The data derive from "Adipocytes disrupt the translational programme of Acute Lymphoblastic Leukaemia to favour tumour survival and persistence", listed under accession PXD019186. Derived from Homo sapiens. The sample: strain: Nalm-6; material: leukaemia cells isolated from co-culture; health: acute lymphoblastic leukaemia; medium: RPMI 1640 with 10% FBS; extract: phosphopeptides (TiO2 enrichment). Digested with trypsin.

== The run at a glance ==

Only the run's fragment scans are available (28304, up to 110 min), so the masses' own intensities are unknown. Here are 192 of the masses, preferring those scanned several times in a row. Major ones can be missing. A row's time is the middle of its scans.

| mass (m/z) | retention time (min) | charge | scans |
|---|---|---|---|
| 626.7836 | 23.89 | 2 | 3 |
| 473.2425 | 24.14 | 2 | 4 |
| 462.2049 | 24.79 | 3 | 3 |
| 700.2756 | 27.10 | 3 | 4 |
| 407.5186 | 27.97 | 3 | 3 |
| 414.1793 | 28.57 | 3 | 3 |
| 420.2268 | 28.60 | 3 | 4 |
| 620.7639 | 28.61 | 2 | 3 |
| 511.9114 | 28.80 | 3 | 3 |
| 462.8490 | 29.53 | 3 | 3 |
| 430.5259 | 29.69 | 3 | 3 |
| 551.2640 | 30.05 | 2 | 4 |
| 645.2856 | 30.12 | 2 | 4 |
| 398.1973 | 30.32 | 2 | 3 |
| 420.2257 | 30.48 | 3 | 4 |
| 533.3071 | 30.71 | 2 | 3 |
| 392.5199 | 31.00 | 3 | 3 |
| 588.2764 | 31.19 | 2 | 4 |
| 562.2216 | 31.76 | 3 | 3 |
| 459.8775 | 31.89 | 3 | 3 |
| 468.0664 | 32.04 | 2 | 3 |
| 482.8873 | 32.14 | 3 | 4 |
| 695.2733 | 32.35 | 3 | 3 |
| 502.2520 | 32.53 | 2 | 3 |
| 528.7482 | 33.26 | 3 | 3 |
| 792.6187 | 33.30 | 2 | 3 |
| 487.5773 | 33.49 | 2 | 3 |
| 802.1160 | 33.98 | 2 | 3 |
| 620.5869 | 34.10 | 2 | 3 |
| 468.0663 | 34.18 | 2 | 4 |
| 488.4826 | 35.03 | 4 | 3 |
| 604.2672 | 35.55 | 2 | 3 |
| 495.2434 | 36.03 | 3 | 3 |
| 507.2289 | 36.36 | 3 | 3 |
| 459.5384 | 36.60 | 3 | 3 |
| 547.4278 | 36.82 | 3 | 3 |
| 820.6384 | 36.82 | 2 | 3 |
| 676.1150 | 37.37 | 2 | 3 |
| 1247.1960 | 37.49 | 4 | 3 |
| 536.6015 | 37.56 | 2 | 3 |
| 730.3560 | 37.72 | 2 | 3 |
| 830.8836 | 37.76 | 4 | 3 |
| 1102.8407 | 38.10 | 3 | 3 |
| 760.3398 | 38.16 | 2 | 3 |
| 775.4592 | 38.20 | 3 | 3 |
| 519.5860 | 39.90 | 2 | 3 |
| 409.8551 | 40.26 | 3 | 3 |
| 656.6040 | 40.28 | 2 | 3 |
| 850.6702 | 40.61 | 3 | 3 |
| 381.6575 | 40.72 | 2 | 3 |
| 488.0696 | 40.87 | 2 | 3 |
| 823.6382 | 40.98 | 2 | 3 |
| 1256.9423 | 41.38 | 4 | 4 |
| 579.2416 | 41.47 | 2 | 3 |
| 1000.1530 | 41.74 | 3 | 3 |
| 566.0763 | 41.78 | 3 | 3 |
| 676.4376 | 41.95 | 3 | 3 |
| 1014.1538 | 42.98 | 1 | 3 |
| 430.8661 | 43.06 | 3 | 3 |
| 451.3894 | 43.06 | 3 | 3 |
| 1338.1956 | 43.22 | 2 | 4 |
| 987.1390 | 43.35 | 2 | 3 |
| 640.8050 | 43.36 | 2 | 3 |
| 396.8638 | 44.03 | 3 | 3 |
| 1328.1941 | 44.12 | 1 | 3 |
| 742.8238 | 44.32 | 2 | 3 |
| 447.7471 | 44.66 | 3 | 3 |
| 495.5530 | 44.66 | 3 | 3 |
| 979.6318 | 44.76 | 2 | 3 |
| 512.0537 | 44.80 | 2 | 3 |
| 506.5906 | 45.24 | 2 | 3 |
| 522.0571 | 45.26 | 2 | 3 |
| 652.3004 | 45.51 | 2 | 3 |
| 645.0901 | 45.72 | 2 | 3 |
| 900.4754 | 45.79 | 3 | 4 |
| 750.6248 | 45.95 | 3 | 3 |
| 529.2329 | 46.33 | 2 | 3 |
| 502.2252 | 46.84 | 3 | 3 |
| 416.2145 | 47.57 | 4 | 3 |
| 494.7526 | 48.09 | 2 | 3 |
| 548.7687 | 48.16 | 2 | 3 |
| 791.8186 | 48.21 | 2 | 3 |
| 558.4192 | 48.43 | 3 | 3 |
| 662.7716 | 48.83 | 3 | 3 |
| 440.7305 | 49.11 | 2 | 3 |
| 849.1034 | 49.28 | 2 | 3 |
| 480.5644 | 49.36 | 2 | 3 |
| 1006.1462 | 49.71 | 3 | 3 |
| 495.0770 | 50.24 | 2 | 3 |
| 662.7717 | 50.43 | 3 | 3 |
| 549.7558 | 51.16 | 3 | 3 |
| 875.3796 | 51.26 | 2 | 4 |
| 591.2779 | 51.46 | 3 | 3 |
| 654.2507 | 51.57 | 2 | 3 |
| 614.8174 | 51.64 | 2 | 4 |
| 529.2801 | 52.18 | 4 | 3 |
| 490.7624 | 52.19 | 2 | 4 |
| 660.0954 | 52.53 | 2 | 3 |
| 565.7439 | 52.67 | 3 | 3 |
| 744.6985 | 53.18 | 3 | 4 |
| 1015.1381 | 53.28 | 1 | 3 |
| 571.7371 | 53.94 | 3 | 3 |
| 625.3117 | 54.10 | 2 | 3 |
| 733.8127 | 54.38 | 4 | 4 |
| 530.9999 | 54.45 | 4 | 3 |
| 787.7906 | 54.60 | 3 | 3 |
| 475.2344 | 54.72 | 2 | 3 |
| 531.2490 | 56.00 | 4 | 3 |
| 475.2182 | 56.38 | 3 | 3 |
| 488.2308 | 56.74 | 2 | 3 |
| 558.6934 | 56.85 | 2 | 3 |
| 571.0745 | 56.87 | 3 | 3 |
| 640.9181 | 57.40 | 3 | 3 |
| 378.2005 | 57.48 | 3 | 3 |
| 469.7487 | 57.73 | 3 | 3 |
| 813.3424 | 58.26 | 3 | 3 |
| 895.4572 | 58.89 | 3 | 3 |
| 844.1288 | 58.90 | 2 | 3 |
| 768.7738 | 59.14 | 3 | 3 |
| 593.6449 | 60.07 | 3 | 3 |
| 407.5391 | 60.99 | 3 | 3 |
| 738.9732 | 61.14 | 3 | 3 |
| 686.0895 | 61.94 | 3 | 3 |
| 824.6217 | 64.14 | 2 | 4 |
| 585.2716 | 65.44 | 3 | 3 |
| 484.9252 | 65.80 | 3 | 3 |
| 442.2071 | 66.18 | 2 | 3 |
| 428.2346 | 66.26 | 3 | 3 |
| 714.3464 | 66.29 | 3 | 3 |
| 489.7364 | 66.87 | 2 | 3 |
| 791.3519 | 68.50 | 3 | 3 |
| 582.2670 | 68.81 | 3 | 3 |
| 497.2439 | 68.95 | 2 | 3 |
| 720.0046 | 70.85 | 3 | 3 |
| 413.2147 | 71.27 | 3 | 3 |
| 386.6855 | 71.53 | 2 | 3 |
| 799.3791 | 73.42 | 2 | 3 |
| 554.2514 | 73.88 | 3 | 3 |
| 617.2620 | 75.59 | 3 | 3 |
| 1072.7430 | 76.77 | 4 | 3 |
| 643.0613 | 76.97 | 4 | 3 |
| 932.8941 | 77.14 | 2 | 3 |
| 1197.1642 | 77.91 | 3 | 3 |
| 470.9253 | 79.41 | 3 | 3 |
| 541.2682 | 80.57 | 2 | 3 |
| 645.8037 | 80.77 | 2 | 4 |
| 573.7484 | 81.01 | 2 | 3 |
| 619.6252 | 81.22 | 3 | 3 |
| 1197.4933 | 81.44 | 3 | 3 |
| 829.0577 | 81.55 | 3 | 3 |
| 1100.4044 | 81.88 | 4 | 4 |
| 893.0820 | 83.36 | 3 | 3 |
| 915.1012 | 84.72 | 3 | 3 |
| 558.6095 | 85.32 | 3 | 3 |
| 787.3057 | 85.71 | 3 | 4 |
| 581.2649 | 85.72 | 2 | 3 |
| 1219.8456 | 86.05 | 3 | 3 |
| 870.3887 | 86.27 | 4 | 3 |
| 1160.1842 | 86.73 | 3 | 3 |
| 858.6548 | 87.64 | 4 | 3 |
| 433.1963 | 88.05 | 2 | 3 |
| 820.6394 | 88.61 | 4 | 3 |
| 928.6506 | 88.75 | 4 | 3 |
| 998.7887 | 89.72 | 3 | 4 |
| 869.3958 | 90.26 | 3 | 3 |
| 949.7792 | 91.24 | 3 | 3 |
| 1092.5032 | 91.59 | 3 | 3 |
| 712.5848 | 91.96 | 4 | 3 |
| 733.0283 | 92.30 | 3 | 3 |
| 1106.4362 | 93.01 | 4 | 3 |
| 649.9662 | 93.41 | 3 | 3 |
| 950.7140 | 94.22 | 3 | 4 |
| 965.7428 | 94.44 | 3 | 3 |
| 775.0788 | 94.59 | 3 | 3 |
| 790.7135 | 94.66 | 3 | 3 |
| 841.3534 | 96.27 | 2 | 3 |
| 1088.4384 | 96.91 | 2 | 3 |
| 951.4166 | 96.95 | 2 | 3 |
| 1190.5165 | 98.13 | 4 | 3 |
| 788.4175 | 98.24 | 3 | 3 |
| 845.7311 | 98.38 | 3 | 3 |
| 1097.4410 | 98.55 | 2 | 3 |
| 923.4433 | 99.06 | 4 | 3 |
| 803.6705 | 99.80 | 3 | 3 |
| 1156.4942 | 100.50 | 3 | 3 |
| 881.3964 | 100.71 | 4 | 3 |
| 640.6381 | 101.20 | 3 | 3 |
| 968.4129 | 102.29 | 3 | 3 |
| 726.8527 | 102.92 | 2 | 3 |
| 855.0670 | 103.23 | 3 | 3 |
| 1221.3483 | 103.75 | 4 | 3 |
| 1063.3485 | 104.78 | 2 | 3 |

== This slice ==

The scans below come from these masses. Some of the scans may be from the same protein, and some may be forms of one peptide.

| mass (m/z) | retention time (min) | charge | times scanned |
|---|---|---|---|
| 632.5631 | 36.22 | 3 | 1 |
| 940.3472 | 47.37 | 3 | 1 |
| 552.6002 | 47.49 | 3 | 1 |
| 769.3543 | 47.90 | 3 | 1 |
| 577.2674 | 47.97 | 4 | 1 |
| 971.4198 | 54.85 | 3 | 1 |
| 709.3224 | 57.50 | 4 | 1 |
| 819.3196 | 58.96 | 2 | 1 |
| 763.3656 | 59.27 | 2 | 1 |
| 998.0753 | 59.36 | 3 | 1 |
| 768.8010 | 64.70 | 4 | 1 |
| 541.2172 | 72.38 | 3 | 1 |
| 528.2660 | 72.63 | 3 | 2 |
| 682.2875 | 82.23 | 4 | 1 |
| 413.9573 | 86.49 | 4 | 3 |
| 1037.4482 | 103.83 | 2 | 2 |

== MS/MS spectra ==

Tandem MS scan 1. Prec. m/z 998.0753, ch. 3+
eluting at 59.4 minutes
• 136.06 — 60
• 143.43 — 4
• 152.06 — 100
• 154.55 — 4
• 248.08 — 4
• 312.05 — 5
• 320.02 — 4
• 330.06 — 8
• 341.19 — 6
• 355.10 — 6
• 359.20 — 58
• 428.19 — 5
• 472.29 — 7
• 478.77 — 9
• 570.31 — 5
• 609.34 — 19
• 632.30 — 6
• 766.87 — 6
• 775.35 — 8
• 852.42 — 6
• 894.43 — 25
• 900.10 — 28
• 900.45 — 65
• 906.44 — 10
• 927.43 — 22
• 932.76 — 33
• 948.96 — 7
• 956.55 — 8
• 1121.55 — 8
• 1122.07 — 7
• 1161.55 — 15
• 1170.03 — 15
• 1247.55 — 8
Labelled peaks: no ion series assigned
Candidate: none found

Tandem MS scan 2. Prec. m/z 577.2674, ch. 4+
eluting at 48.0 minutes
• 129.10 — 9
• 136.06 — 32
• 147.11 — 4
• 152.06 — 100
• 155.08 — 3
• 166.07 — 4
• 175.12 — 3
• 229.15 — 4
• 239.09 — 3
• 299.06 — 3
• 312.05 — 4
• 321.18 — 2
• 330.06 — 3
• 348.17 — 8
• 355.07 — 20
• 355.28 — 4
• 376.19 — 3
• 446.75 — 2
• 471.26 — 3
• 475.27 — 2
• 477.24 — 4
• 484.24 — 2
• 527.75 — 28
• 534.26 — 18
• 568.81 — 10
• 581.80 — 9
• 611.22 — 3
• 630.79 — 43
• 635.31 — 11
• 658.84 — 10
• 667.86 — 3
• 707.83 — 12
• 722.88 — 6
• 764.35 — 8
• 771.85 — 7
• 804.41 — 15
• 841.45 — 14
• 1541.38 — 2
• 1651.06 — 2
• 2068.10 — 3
Labelled peaks:
y1: 175.12
y3: 376.19
y4: 477.24
y5: 534.26
b11-H3PO4++: 581.80
b5: 611.22
b11++: 630.79
y6: 635.31
b13-H3PO4++: 658.84
b13++: 707.83
y7: 764.35
b14++: 771.85
Candidate: S(+79.97)RSAEPRPELGPGQETGTNSR [55%]; or SRS(+79.97)AEPRPELGPGQETGTNSR [35%]
The peaks do not settle the modification site.
Protein: Microtubule cross-linking factor 1 (MTCL1, Q9Y4B5)

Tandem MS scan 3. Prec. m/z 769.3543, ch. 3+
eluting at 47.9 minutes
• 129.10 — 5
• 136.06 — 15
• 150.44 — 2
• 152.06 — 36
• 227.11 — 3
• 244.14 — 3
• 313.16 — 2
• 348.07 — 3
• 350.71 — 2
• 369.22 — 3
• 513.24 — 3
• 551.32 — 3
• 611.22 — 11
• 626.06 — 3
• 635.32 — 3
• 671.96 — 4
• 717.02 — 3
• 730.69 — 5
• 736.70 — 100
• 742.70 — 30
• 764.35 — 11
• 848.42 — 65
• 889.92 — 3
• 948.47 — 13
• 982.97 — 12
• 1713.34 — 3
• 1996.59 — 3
Labelled peaks:
b2-NH3: 227.11
b2: 244.14
b3-H3PO4: 313.16
b5-H3PO4: 513.24
b5: 611.22
y6: 635.32
p-H3PO4+++: 736.70
y7: 764.35
y16++: 848.42
y18++: 948.47
y19-H3PO4++: 982.97
Candidate: SRS(+79.97)AEPRPELGPGQETGTNSR [90%]
Protein: Microtubule cross-linking factor 1 (MTCL1, Q9Y4B5)

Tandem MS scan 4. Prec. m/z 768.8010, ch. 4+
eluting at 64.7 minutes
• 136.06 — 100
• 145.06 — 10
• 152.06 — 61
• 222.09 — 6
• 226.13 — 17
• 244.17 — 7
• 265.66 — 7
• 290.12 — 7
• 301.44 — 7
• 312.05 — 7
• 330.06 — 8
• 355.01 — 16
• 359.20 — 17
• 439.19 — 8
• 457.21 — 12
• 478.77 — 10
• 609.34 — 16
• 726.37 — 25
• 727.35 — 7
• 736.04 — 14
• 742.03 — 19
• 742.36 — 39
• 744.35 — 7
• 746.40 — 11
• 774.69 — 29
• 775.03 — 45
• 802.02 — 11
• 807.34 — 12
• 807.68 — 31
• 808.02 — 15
Labelled peaks:
b2: 145.06
y3: 359.20
b6-H3PO4: 457.21
y8++: 478.77
y5: 609.34
y13-H3PO4++: 726.37
y6: 746.40
Candidate: SGS(+79.97)GSVGNGSSRY(+79.97)S(+79.97)PSQNS(+79.97)PIHHIPSR [15%]; or SGSGS(+79.97)VGNGSSRY(+79.97)S(+79.97)PSQNS(+79.97)PIHHIPSR [15%]; or SGSGSVGNGSS(+79.97)RY(+79.97)S(+79.97)PSQNS(+79.97)PIHHIPSR [5%]; or SGSGSVGNGS(+79.97)SRY(+79.97)S(+79.97)PSQNS(+79.97)PIHHIPSR [5%]
The peaks do not settle the modification site.
Protein: Bcl-2-associated transcription factor 1 (BCLAF1, Q9NYF8), if the peptide is right

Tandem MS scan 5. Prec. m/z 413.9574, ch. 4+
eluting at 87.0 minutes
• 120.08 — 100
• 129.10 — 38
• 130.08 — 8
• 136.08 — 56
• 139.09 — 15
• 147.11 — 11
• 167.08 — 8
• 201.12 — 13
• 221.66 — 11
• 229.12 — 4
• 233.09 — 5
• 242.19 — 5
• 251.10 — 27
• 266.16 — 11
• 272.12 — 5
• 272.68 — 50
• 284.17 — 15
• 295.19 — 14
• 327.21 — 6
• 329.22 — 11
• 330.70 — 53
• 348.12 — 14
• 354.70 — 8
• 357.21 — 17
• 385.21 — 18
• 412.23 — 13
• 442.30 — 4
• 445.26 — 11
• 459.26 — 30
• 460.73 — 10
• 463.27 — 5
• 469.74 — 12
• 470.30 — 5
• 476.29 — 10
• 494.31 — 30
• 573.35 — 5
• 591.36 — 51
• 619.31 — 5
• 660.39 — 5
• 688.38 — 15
Labelled peaks:
Imm-F: 120.08
y1-H2O: 129.10
y1-NH3: 130.08
Imm-Y: 136.08
y1: 147.11
DL-CO internal: 201.12
DL internal: 229.12
b2: 242.19
y2-H2O: 266.16
y2: 284.17
a3: 329.22
y6-H3PO4++: 330.70
b3: 357.21
y7-H3PO4++: 412.23
a4: 442.30
PPLH internal: 445.26
y8-H3PO4++: 469.74
b4: 470.30
y4: 494.31
y5: 591.36
y6-H3PO4: 660.39
Candidate: LKDLFDYS(+79.97)PPLHK [99%]
Protein: Bcl-2-associated transcription factor 1 (BCLAF1, Q9NYF8)

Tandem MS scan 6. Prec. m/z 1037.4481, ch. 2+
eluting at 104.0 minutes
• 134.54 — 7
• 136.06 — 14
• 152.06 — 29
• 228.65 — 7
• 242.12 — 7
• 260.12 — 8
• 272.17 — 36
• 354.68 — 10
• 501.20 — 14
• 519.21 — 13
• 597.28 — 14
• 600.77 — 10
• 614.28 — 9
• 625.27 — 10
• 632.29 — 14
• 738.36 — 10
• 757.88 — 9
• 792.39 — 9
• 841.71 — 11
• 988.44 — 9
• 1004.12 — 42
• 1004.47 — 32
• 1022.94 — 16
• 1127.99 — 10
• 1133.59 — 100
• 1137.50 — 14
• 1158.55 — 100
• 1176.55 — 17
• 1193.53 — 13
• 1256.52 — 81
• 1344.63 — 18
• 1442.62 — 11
Labelled peaks:
b3-H2O: 242.12
b3: 260.12
y2: 272.17
b6-H2O: 501.20
b6: 519.21
b7-H2O: 614.28
b7: 632.29
p-H3PO4++: 988.44
y9-H3PO4: 1004.47
y11-H3PO4: 1158.55
y11: 1256.52
y12-H3PO4: 1344.63
y12: 1442.62
Candidate: SATSGDIWPGLSAYDNS(+79.97)PR [85%]
Protein: Bcl-2-associated transcription factor 1 (BCLAF1, Q9NYF8)

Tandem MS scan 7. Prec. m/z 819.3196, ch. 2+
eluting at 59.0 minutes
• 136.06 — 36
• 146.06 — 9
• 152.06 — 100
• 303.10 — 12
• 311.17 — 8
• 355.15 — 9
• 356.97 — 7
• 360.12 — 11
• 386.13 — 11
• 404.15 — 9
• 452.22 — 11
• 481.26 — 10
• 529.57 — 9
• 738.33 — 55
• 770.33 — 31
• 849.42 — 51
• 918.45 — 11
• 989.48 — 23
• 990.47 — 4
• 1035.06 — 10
Labelled peaks:
a1: 146.06
b2: 303.10
b3-H2O: 386.13
b3: 404.15
y3: 452.22
p-H3PO4++: 770.33
y7: 849.42
y8-H3PO4: 918.45
y9-H3PO4: 989.48
Candidate: (+42.01)-METM(+15.99)AS(+79.97)PGKDNYR [99%]
Protein: Importin subunit alpha-7 (KPNA6, O60684)

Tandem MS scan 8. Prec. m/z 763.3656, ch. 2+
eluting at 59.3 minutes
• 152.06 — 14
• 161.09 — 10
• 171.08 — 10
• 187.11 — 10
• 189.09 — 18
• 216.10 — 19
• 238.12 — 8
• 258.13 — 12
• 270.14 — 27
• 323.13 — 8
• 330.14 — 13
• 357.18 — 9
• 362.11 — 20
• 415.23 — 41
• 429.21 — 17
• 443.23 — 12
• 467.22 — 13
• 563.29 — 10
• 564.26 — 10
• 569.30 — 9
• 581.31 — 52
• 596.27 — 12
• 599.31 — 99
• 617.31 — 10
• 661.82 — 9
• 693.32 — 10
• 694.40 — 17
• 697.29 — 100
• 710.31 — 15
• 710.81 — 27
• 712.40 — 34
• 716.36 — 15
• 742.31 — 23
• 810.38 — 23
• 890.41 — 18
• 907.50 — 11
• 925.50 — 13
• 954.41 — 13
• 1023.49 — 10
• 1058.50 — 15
Labelled peaks:
a2: 161.09
b2-H2O: 171.08
SV internal: 187.11
b2: 189.09
SQ internal: 216.10
b3-H2O: 270.14
SQN internal: 330.14
b4-H2O: 357.18
y4-H3PO4: 415.23
VSQN internal: 429.21
y6-H3PO4: 599.31
y6: 697.29
y7-H3PO4: 712.40
b7: 716.36
y7: 810.38
y9-H3PO4: 925.50
y9: 1023.49
Candidate: TSVSQNVIPSS(+79.97)AQK [60%]; or TSVSQNVIPS(+79.97)SAQK [25%]
The peaks do not settle the modification site.
Protein: Centromere protein C (CENPC, Q03188)

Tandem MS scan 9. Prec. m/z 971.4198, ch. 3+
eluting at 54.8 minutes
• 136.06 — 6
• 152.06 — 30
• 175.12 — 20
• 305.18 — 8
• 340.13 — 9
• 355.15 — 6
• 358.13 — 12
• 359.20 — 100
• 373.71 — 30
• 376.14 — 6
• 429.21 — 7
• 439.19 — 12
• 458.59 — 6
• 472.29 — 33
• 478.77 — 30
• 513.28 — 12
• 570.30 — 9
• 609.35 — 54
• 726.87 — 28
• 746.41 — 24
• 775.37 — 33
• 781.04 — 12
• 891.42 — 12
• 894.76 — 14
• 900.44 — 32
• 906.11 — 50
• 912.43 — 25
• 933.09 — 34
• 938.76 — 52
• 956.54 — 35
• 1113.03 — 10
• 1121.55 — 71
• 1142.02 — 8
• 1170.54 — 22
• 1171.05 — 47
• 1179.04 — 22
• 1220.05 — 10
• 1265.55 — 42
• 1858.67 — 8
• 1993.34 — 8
Labelled peaks:
y1: 175.12
y5++: 305.18
b5-H2O: 358.13
y3: 359.20
y6++: 373.71
b5: 376.14
y4: 472.29
y8++: 478.77
y9-H3PO4++: 513.28
y10-H3PO4++: 570.30
y5: 609.35
y6: 746.41
y13++: 775.37
p-H3PO4+++: 938.76
y8: 956.54
y20-H3PO4++: 1142.02
y21-H3PO4++: 1170.54
y21-H3PO4++ iso1: 1171.05
b14-H3PO4: 1265.55
Candidate: SGSGSVGNGSSRYS(+79.97)PSQNS(+79.97)PIHHIPSR [65%]; or SGSGSVGNGSS(+79.97)RYSPSQNS(+79.97)PIHHIPSR [15%]; or SGSGSVGNGS(+79.97)SRYSPSQNS(+79.97)PIHHIPSR [15%]
The peaks do not settle the modification site.
Protein: Bcl-2-associated transcription factor 1 (BCLAF1, Q9NYF8)

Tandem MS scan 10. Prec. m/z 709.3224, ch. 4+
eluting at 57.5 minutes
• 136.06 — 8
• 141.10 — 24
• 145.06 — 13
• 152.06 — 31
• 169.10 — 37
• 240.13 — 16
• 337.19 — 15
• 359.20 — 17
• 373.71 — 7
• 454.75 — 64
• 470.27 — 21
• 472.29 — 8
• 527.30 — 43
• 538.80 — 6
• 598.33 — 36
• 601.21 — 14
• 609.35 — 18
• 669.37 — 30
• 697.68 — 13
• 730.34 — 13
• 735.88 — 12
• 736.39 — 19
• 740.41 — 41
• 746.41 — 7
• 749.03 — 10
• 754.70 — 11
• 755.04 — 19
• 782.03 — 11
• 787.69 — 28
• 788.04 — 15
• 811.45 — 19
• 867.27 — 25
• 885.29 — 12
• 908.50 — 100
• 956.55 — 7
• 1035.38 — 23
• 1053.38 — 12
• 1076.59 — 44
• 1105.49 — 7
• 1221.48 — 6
Labelled peaks:
b2: 145.06
y3: 359.20
y6++: 373.71
y4: 472.29
y5: 609.35
y6: 746.41
y8: 956.55
Candidate: SGSGSVGN(+0.98)GS(+79.97)SRYSPSQNSPIHHIPSR as its M+1 isotope [25%]; or SGSGSVGNGS(+79.97)SRYSPSQN(+0.98)SPIHHIPSR as its M+1 isotope [25%]; or SGSGSVGNGS(+79.97)SRYSPSQ(+0.98)NSPIHHIPSR as its M+1 isotope [5%]
Protein: Bcl-2-associated transcription factor 1 (BCLAF1, Q9NYF8), if the peptide is right

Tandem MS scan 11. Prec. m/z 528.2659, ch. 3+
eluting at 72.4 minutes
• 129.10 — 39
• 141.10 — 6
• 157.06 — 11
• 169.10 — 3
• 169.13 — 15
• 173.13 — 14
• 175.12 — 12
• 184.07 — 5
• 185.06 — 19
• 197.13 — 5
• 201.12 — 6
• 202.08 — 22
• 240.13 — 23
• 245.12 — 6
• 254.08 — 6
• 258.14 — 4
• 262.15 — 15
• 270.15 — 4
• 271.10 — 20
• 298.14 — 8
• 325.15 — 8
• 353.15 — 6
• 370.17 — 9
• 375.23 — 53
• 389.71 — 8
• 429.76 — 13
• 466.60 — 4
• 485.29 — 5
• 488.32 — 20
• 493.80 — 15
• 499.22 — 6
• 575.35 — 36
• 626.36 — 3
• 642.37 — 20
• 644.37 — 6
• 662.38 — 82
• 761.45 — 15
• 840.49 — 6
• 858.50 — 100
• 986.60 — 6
Labelled peaks:
PV-CO internal: 169.13
SI-CO internal: 173.13
y1: 175.12
b2-H2O: 184.07
b2-NH3: 185.06
PV internal: 197.13
SI internal: 201.12
b2: 202.08
EK-H2O internal: 240.13
y2-NH3: 245.12
EK internal: 258.14
y2: 262.15
b3-H3PO4: 271.10
b4-H3PO4: 370.17
y3: 375.23
y8++: 429.76
y9-NH3++: 485.29
y4: 488.32
y9++: 493.80
b5-H3PO4: 499.22
y5: 575.35
y12-H3PO4++: 642.37
y6-H2O: 644.37
y6: 662.38
y7: 761.45
y8-H2O: 840.49
y8: 858.50
y9: 986.60
Candidate: SNS(+79.97)VEKPVSSILSR [99%]
Protein: Ena/VASP-like protein (EVL, Q9UI08)

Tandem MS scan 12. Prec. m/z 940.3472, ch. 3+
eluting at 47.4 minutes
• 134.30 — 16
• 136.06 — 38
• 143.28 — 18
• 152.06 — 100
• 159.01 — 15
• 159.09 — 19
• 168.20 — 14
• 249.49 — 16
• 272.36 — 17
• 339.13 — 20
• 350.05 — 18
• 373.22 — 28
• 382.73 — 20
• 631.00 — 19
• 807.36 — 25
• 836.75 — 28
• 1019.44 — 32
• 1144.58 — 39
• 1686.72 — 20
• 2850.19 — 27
Labelled peaks:
y3: 373.22
y7: 807.36
y9: 1019.44
Candidate: T(+79.97)C(+57.02)EERPAEDGSDEEDPDSM(+15.99)EAPTR [45%]; or TC(+57.02)EERPAEDGS(+79.97)DEEDPDSM(+15.99)EAPTR [15%]
The peaks do not settle the modification site.
Protein: WD repeat-containing protein 55 (WDR55, Q9H6Y2), if the peptide is right

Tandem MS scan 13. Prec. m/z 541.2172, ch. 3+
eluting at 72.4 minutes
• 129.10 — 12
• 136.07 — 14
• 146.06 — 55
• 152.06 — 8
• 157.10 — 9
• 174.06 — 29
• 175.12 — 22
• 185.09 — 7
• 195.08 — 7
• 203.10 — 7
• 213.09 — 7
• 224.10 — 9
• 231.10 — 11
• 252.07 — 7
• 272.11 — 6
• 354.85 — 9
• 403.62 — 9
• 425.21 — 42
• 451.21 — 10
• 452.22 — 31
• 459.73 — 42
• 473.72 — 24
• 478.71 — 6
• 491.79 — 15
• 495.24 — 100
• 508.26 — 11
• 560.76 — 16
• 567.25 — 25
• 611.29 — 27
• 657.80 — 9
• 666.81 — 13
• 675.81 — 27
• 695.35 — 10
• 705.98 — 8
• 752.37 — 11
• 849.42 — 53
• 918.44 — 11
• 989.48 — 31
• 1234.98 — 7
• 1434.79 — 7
Labelled peaks:
a1: 146.06
b1: 174.06
y1: 175.12
ET-CO internal: 203.10
ET-H2O internal: 213.09
ET internal: 231.10
y7++: 425.21
y3: 452.22
y8-H3PO4++: 459.73
y9-H3PO4++: 495.24
y10-H3PO4++: 560.76
y4: 567.25
y11-H3PO4++: 611.29
y12-H3PO4++: 675.81
y5: 695.35
y6: 752.37
y7: 849.42
y8-H3PO4: 918.44
y9-H3PO4: 989.48
Candidate: (+42.01)-METMAS(+79.97)PGKDNYR [99%]
Protein: Importin subunit alpha-7 (KPNA6, O60684)

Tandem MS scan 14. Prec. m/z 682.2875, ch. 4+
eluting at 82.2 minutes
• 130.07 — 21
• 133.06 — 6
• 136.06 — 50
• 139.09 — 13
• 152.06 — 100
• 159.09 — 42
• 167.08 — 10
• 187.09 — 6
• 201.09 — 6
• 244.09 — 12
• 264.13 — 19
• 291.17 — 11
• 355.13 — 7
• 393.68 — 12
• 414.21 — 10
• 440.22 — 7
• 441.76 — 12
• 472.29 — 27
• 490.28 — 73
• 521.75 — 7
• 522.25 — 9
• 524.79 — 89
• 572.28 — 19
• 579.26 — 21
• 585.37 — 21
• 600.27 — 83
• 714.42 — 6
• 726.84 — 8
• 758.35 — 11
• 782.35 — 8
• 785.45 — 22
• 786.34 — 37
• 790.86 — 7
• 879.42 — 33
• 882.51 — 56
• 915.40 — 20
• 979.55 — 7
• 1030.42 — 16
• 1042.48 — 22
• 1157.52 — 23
Labelled peaks:
Imm-W: 159.09
y3: 291.17
b7++: 393.68
b4: 414.21
y8-H3PO4++: 440.22
y9-H3PO4++: 521.75
y9-H3PO4++ iso1: 522.25
a6: 572.28
y10-H3PO4++: 579.26
b6: 600.27
y8-H3PO4: 879.42
b8: 915.40
b9: 1030.42
y9-H3PO4: 1042.48
y10-H3PO4: 1157.52
Candidate: GRAEGEWEDQEALDYFS(+79.97)DKESGK [70%]; or GRAEGEWEDQEALDYFSDKES(+79.97)GK [15%]
The peaks do not settle the modification site.
Protein: Bcl-2-associated transcription factor 1 (BCLAF1, Q9NYF8)

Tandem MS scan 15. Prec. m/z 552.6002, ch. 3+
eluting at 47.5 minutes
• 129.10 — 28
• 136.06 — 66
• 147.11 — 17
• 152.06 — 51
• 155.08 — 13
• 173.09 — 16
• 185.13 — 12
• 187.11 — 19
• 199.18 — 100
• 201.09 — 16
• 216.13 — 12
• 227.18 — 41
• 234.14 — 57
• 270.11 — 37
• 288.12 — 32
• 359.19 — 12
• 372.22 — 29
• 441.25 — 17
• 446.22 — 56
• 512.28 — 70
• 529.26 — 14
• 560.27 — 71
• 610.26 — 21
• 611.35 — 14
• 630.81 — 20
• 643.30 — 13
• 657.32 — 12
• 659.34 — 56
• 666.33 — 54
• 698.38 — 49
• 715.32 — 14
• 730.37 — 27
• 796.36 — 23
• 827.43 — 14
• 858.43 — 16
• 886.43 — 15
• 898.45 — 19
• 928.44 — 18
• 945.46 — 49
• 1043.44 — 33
Labelled peaks:
y1-H2O: 129.10
y1: 147.11
a2: 199.18
y2-H2O: 216.13
b2: 227.18
y2: 234.14
ATD-H2O internal: 270.11
ATD internal: 288.12
y4: 446.22
y5-H3PO4: 529.26
y6-H3PO4: 643.30
y13-H3PO4++: 666.33
y13++: 715.32
y8-H3PO4: 858.43
y9-H3PO4: 945.46
y9: 1043.44
Candidate: ILATDVSSKNT(+79.97)PDSK [95%]
Protein: Centromere protein C (CENPC, Q03188)

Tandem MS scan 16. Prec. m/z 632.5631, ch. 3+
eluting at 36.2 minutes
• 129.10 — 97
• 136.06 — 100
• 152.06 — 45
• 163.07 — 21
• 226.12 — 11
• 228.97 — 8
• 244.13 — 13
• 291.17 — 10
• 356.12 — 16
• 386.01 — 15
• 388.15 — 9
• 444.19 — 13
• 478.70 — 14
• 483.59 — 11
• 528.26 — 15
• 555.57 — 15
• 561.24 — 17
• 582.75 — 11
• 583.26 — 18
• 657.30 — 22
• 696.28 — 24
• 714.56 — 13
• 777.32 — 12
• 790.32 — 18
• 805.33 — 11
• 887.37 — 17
Labelled peaks:
y2: 163.07
y3: 291.17
y9-H3PO4++: 444.19
b4: 528.26
b5: 657.30
y8-H3PO4: 790.32
y9-H3PO4: 887.37
Candidate: KFDHESS(+79.97)PGT(+79.97)DEDKSG [55%]; or KFDHES(+79.97)SPGT(+79.97)DEDKSG [25%]
The peaks do not settle the modification site.
Protein: Peptidyl-prolyl cis-trans isomerase G (PPIG, Q13427), if the peptide is right

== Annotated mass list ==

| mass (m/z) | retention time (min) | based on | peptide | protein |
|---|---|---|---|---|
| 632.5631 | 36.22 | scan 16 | KFDHESS(+79.97)PGT(+79.97)DEDKSG (uncertain) | PPIG, if the peptide is right |
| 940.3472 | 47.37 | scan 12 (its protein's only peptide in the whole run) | T(+79.97)C(+57.02)EERPAEDGSDEEDPDSM(+15.99)EAPTR (only a guess) | WDR55, if the peptide is right (rests on one peptide) |
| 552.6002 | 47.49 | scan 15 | ILATDVSSKNT(+79.97)PDSK | CENPC |
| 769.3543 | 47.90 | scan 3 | SRS(+79.97)AEPRPELGPGQETGTNSR | MTCL1 |
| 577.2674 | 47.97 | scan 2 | S(+79.97)RSAEPRPELGPGQETGTNSR (site uncertain) | MTCL1 |
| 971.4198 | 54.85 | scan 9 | SGSGSVGNGSSRYS(+79.97)PSQNS(+79.97)PIHHIPSR (site uncertain) | BCLAF1 |
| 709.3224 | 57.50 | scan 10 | SGSGSVGN(+0.98)GS(+79.97)SRYSPSQNSPIHHIPSR as its M+1 isotope (only a guess) | BCLAF1, if the peptide is right |
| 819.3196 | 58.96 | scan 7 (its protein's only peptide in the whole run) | (+42.01)-METM(+15.99)AS(+79.97)PGKDNYR | KPNA6 (rests on one peptide) |
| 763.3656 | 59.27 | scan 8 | TSVSQNVIPSS(+79.97)AQK (site uncertain) | CENPC |
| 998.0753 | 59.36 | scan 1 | no label | - |
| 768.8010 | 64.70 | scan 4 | SGS(+79.97)GSVGNGSSRY(+79.97)S(+79.97)PSQNS(+79.97)PIHHIPSR (only a guess) | BCLAF1, if the peptide is right |
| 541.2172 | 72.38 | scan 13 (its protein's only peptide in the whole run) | (+42.01)-METMAS(+79.97)PGKDNYR | KPNA6 (rests on one peptide) |
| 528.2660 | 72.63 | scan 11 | SNS(+79.97)VEKPVSSILSR | EVL |
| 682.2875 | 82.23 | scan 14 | GRAEGEWEDQEALDYFS(+79.97)DKESGK (site uncertain) | BCLAF1 |
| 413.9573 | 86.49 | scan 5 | LKDLFDYS(+79.97)PPLHK | BCLAF1 |
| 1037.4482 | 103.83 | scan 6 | SATSGDIWPGLSAYDNS(+79.97)PR | BCLAF1 |

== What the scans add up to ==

- Scans 5, 6, 9 and 14: 4 peptides of Bcl-2-associated transcription factor 1 (BCLAF1, Q9NYF8). These scans cover residues 206-224, 272-298, 369-391 and 505-517 of its 920 residues. Scans 4 and 10 may belong here too.
- Scans 8 and 15: 2 peptides of Centromere protein C (CENPC, Q03188). These scans cover residues 120-134 and 167-180 of its 943 residues.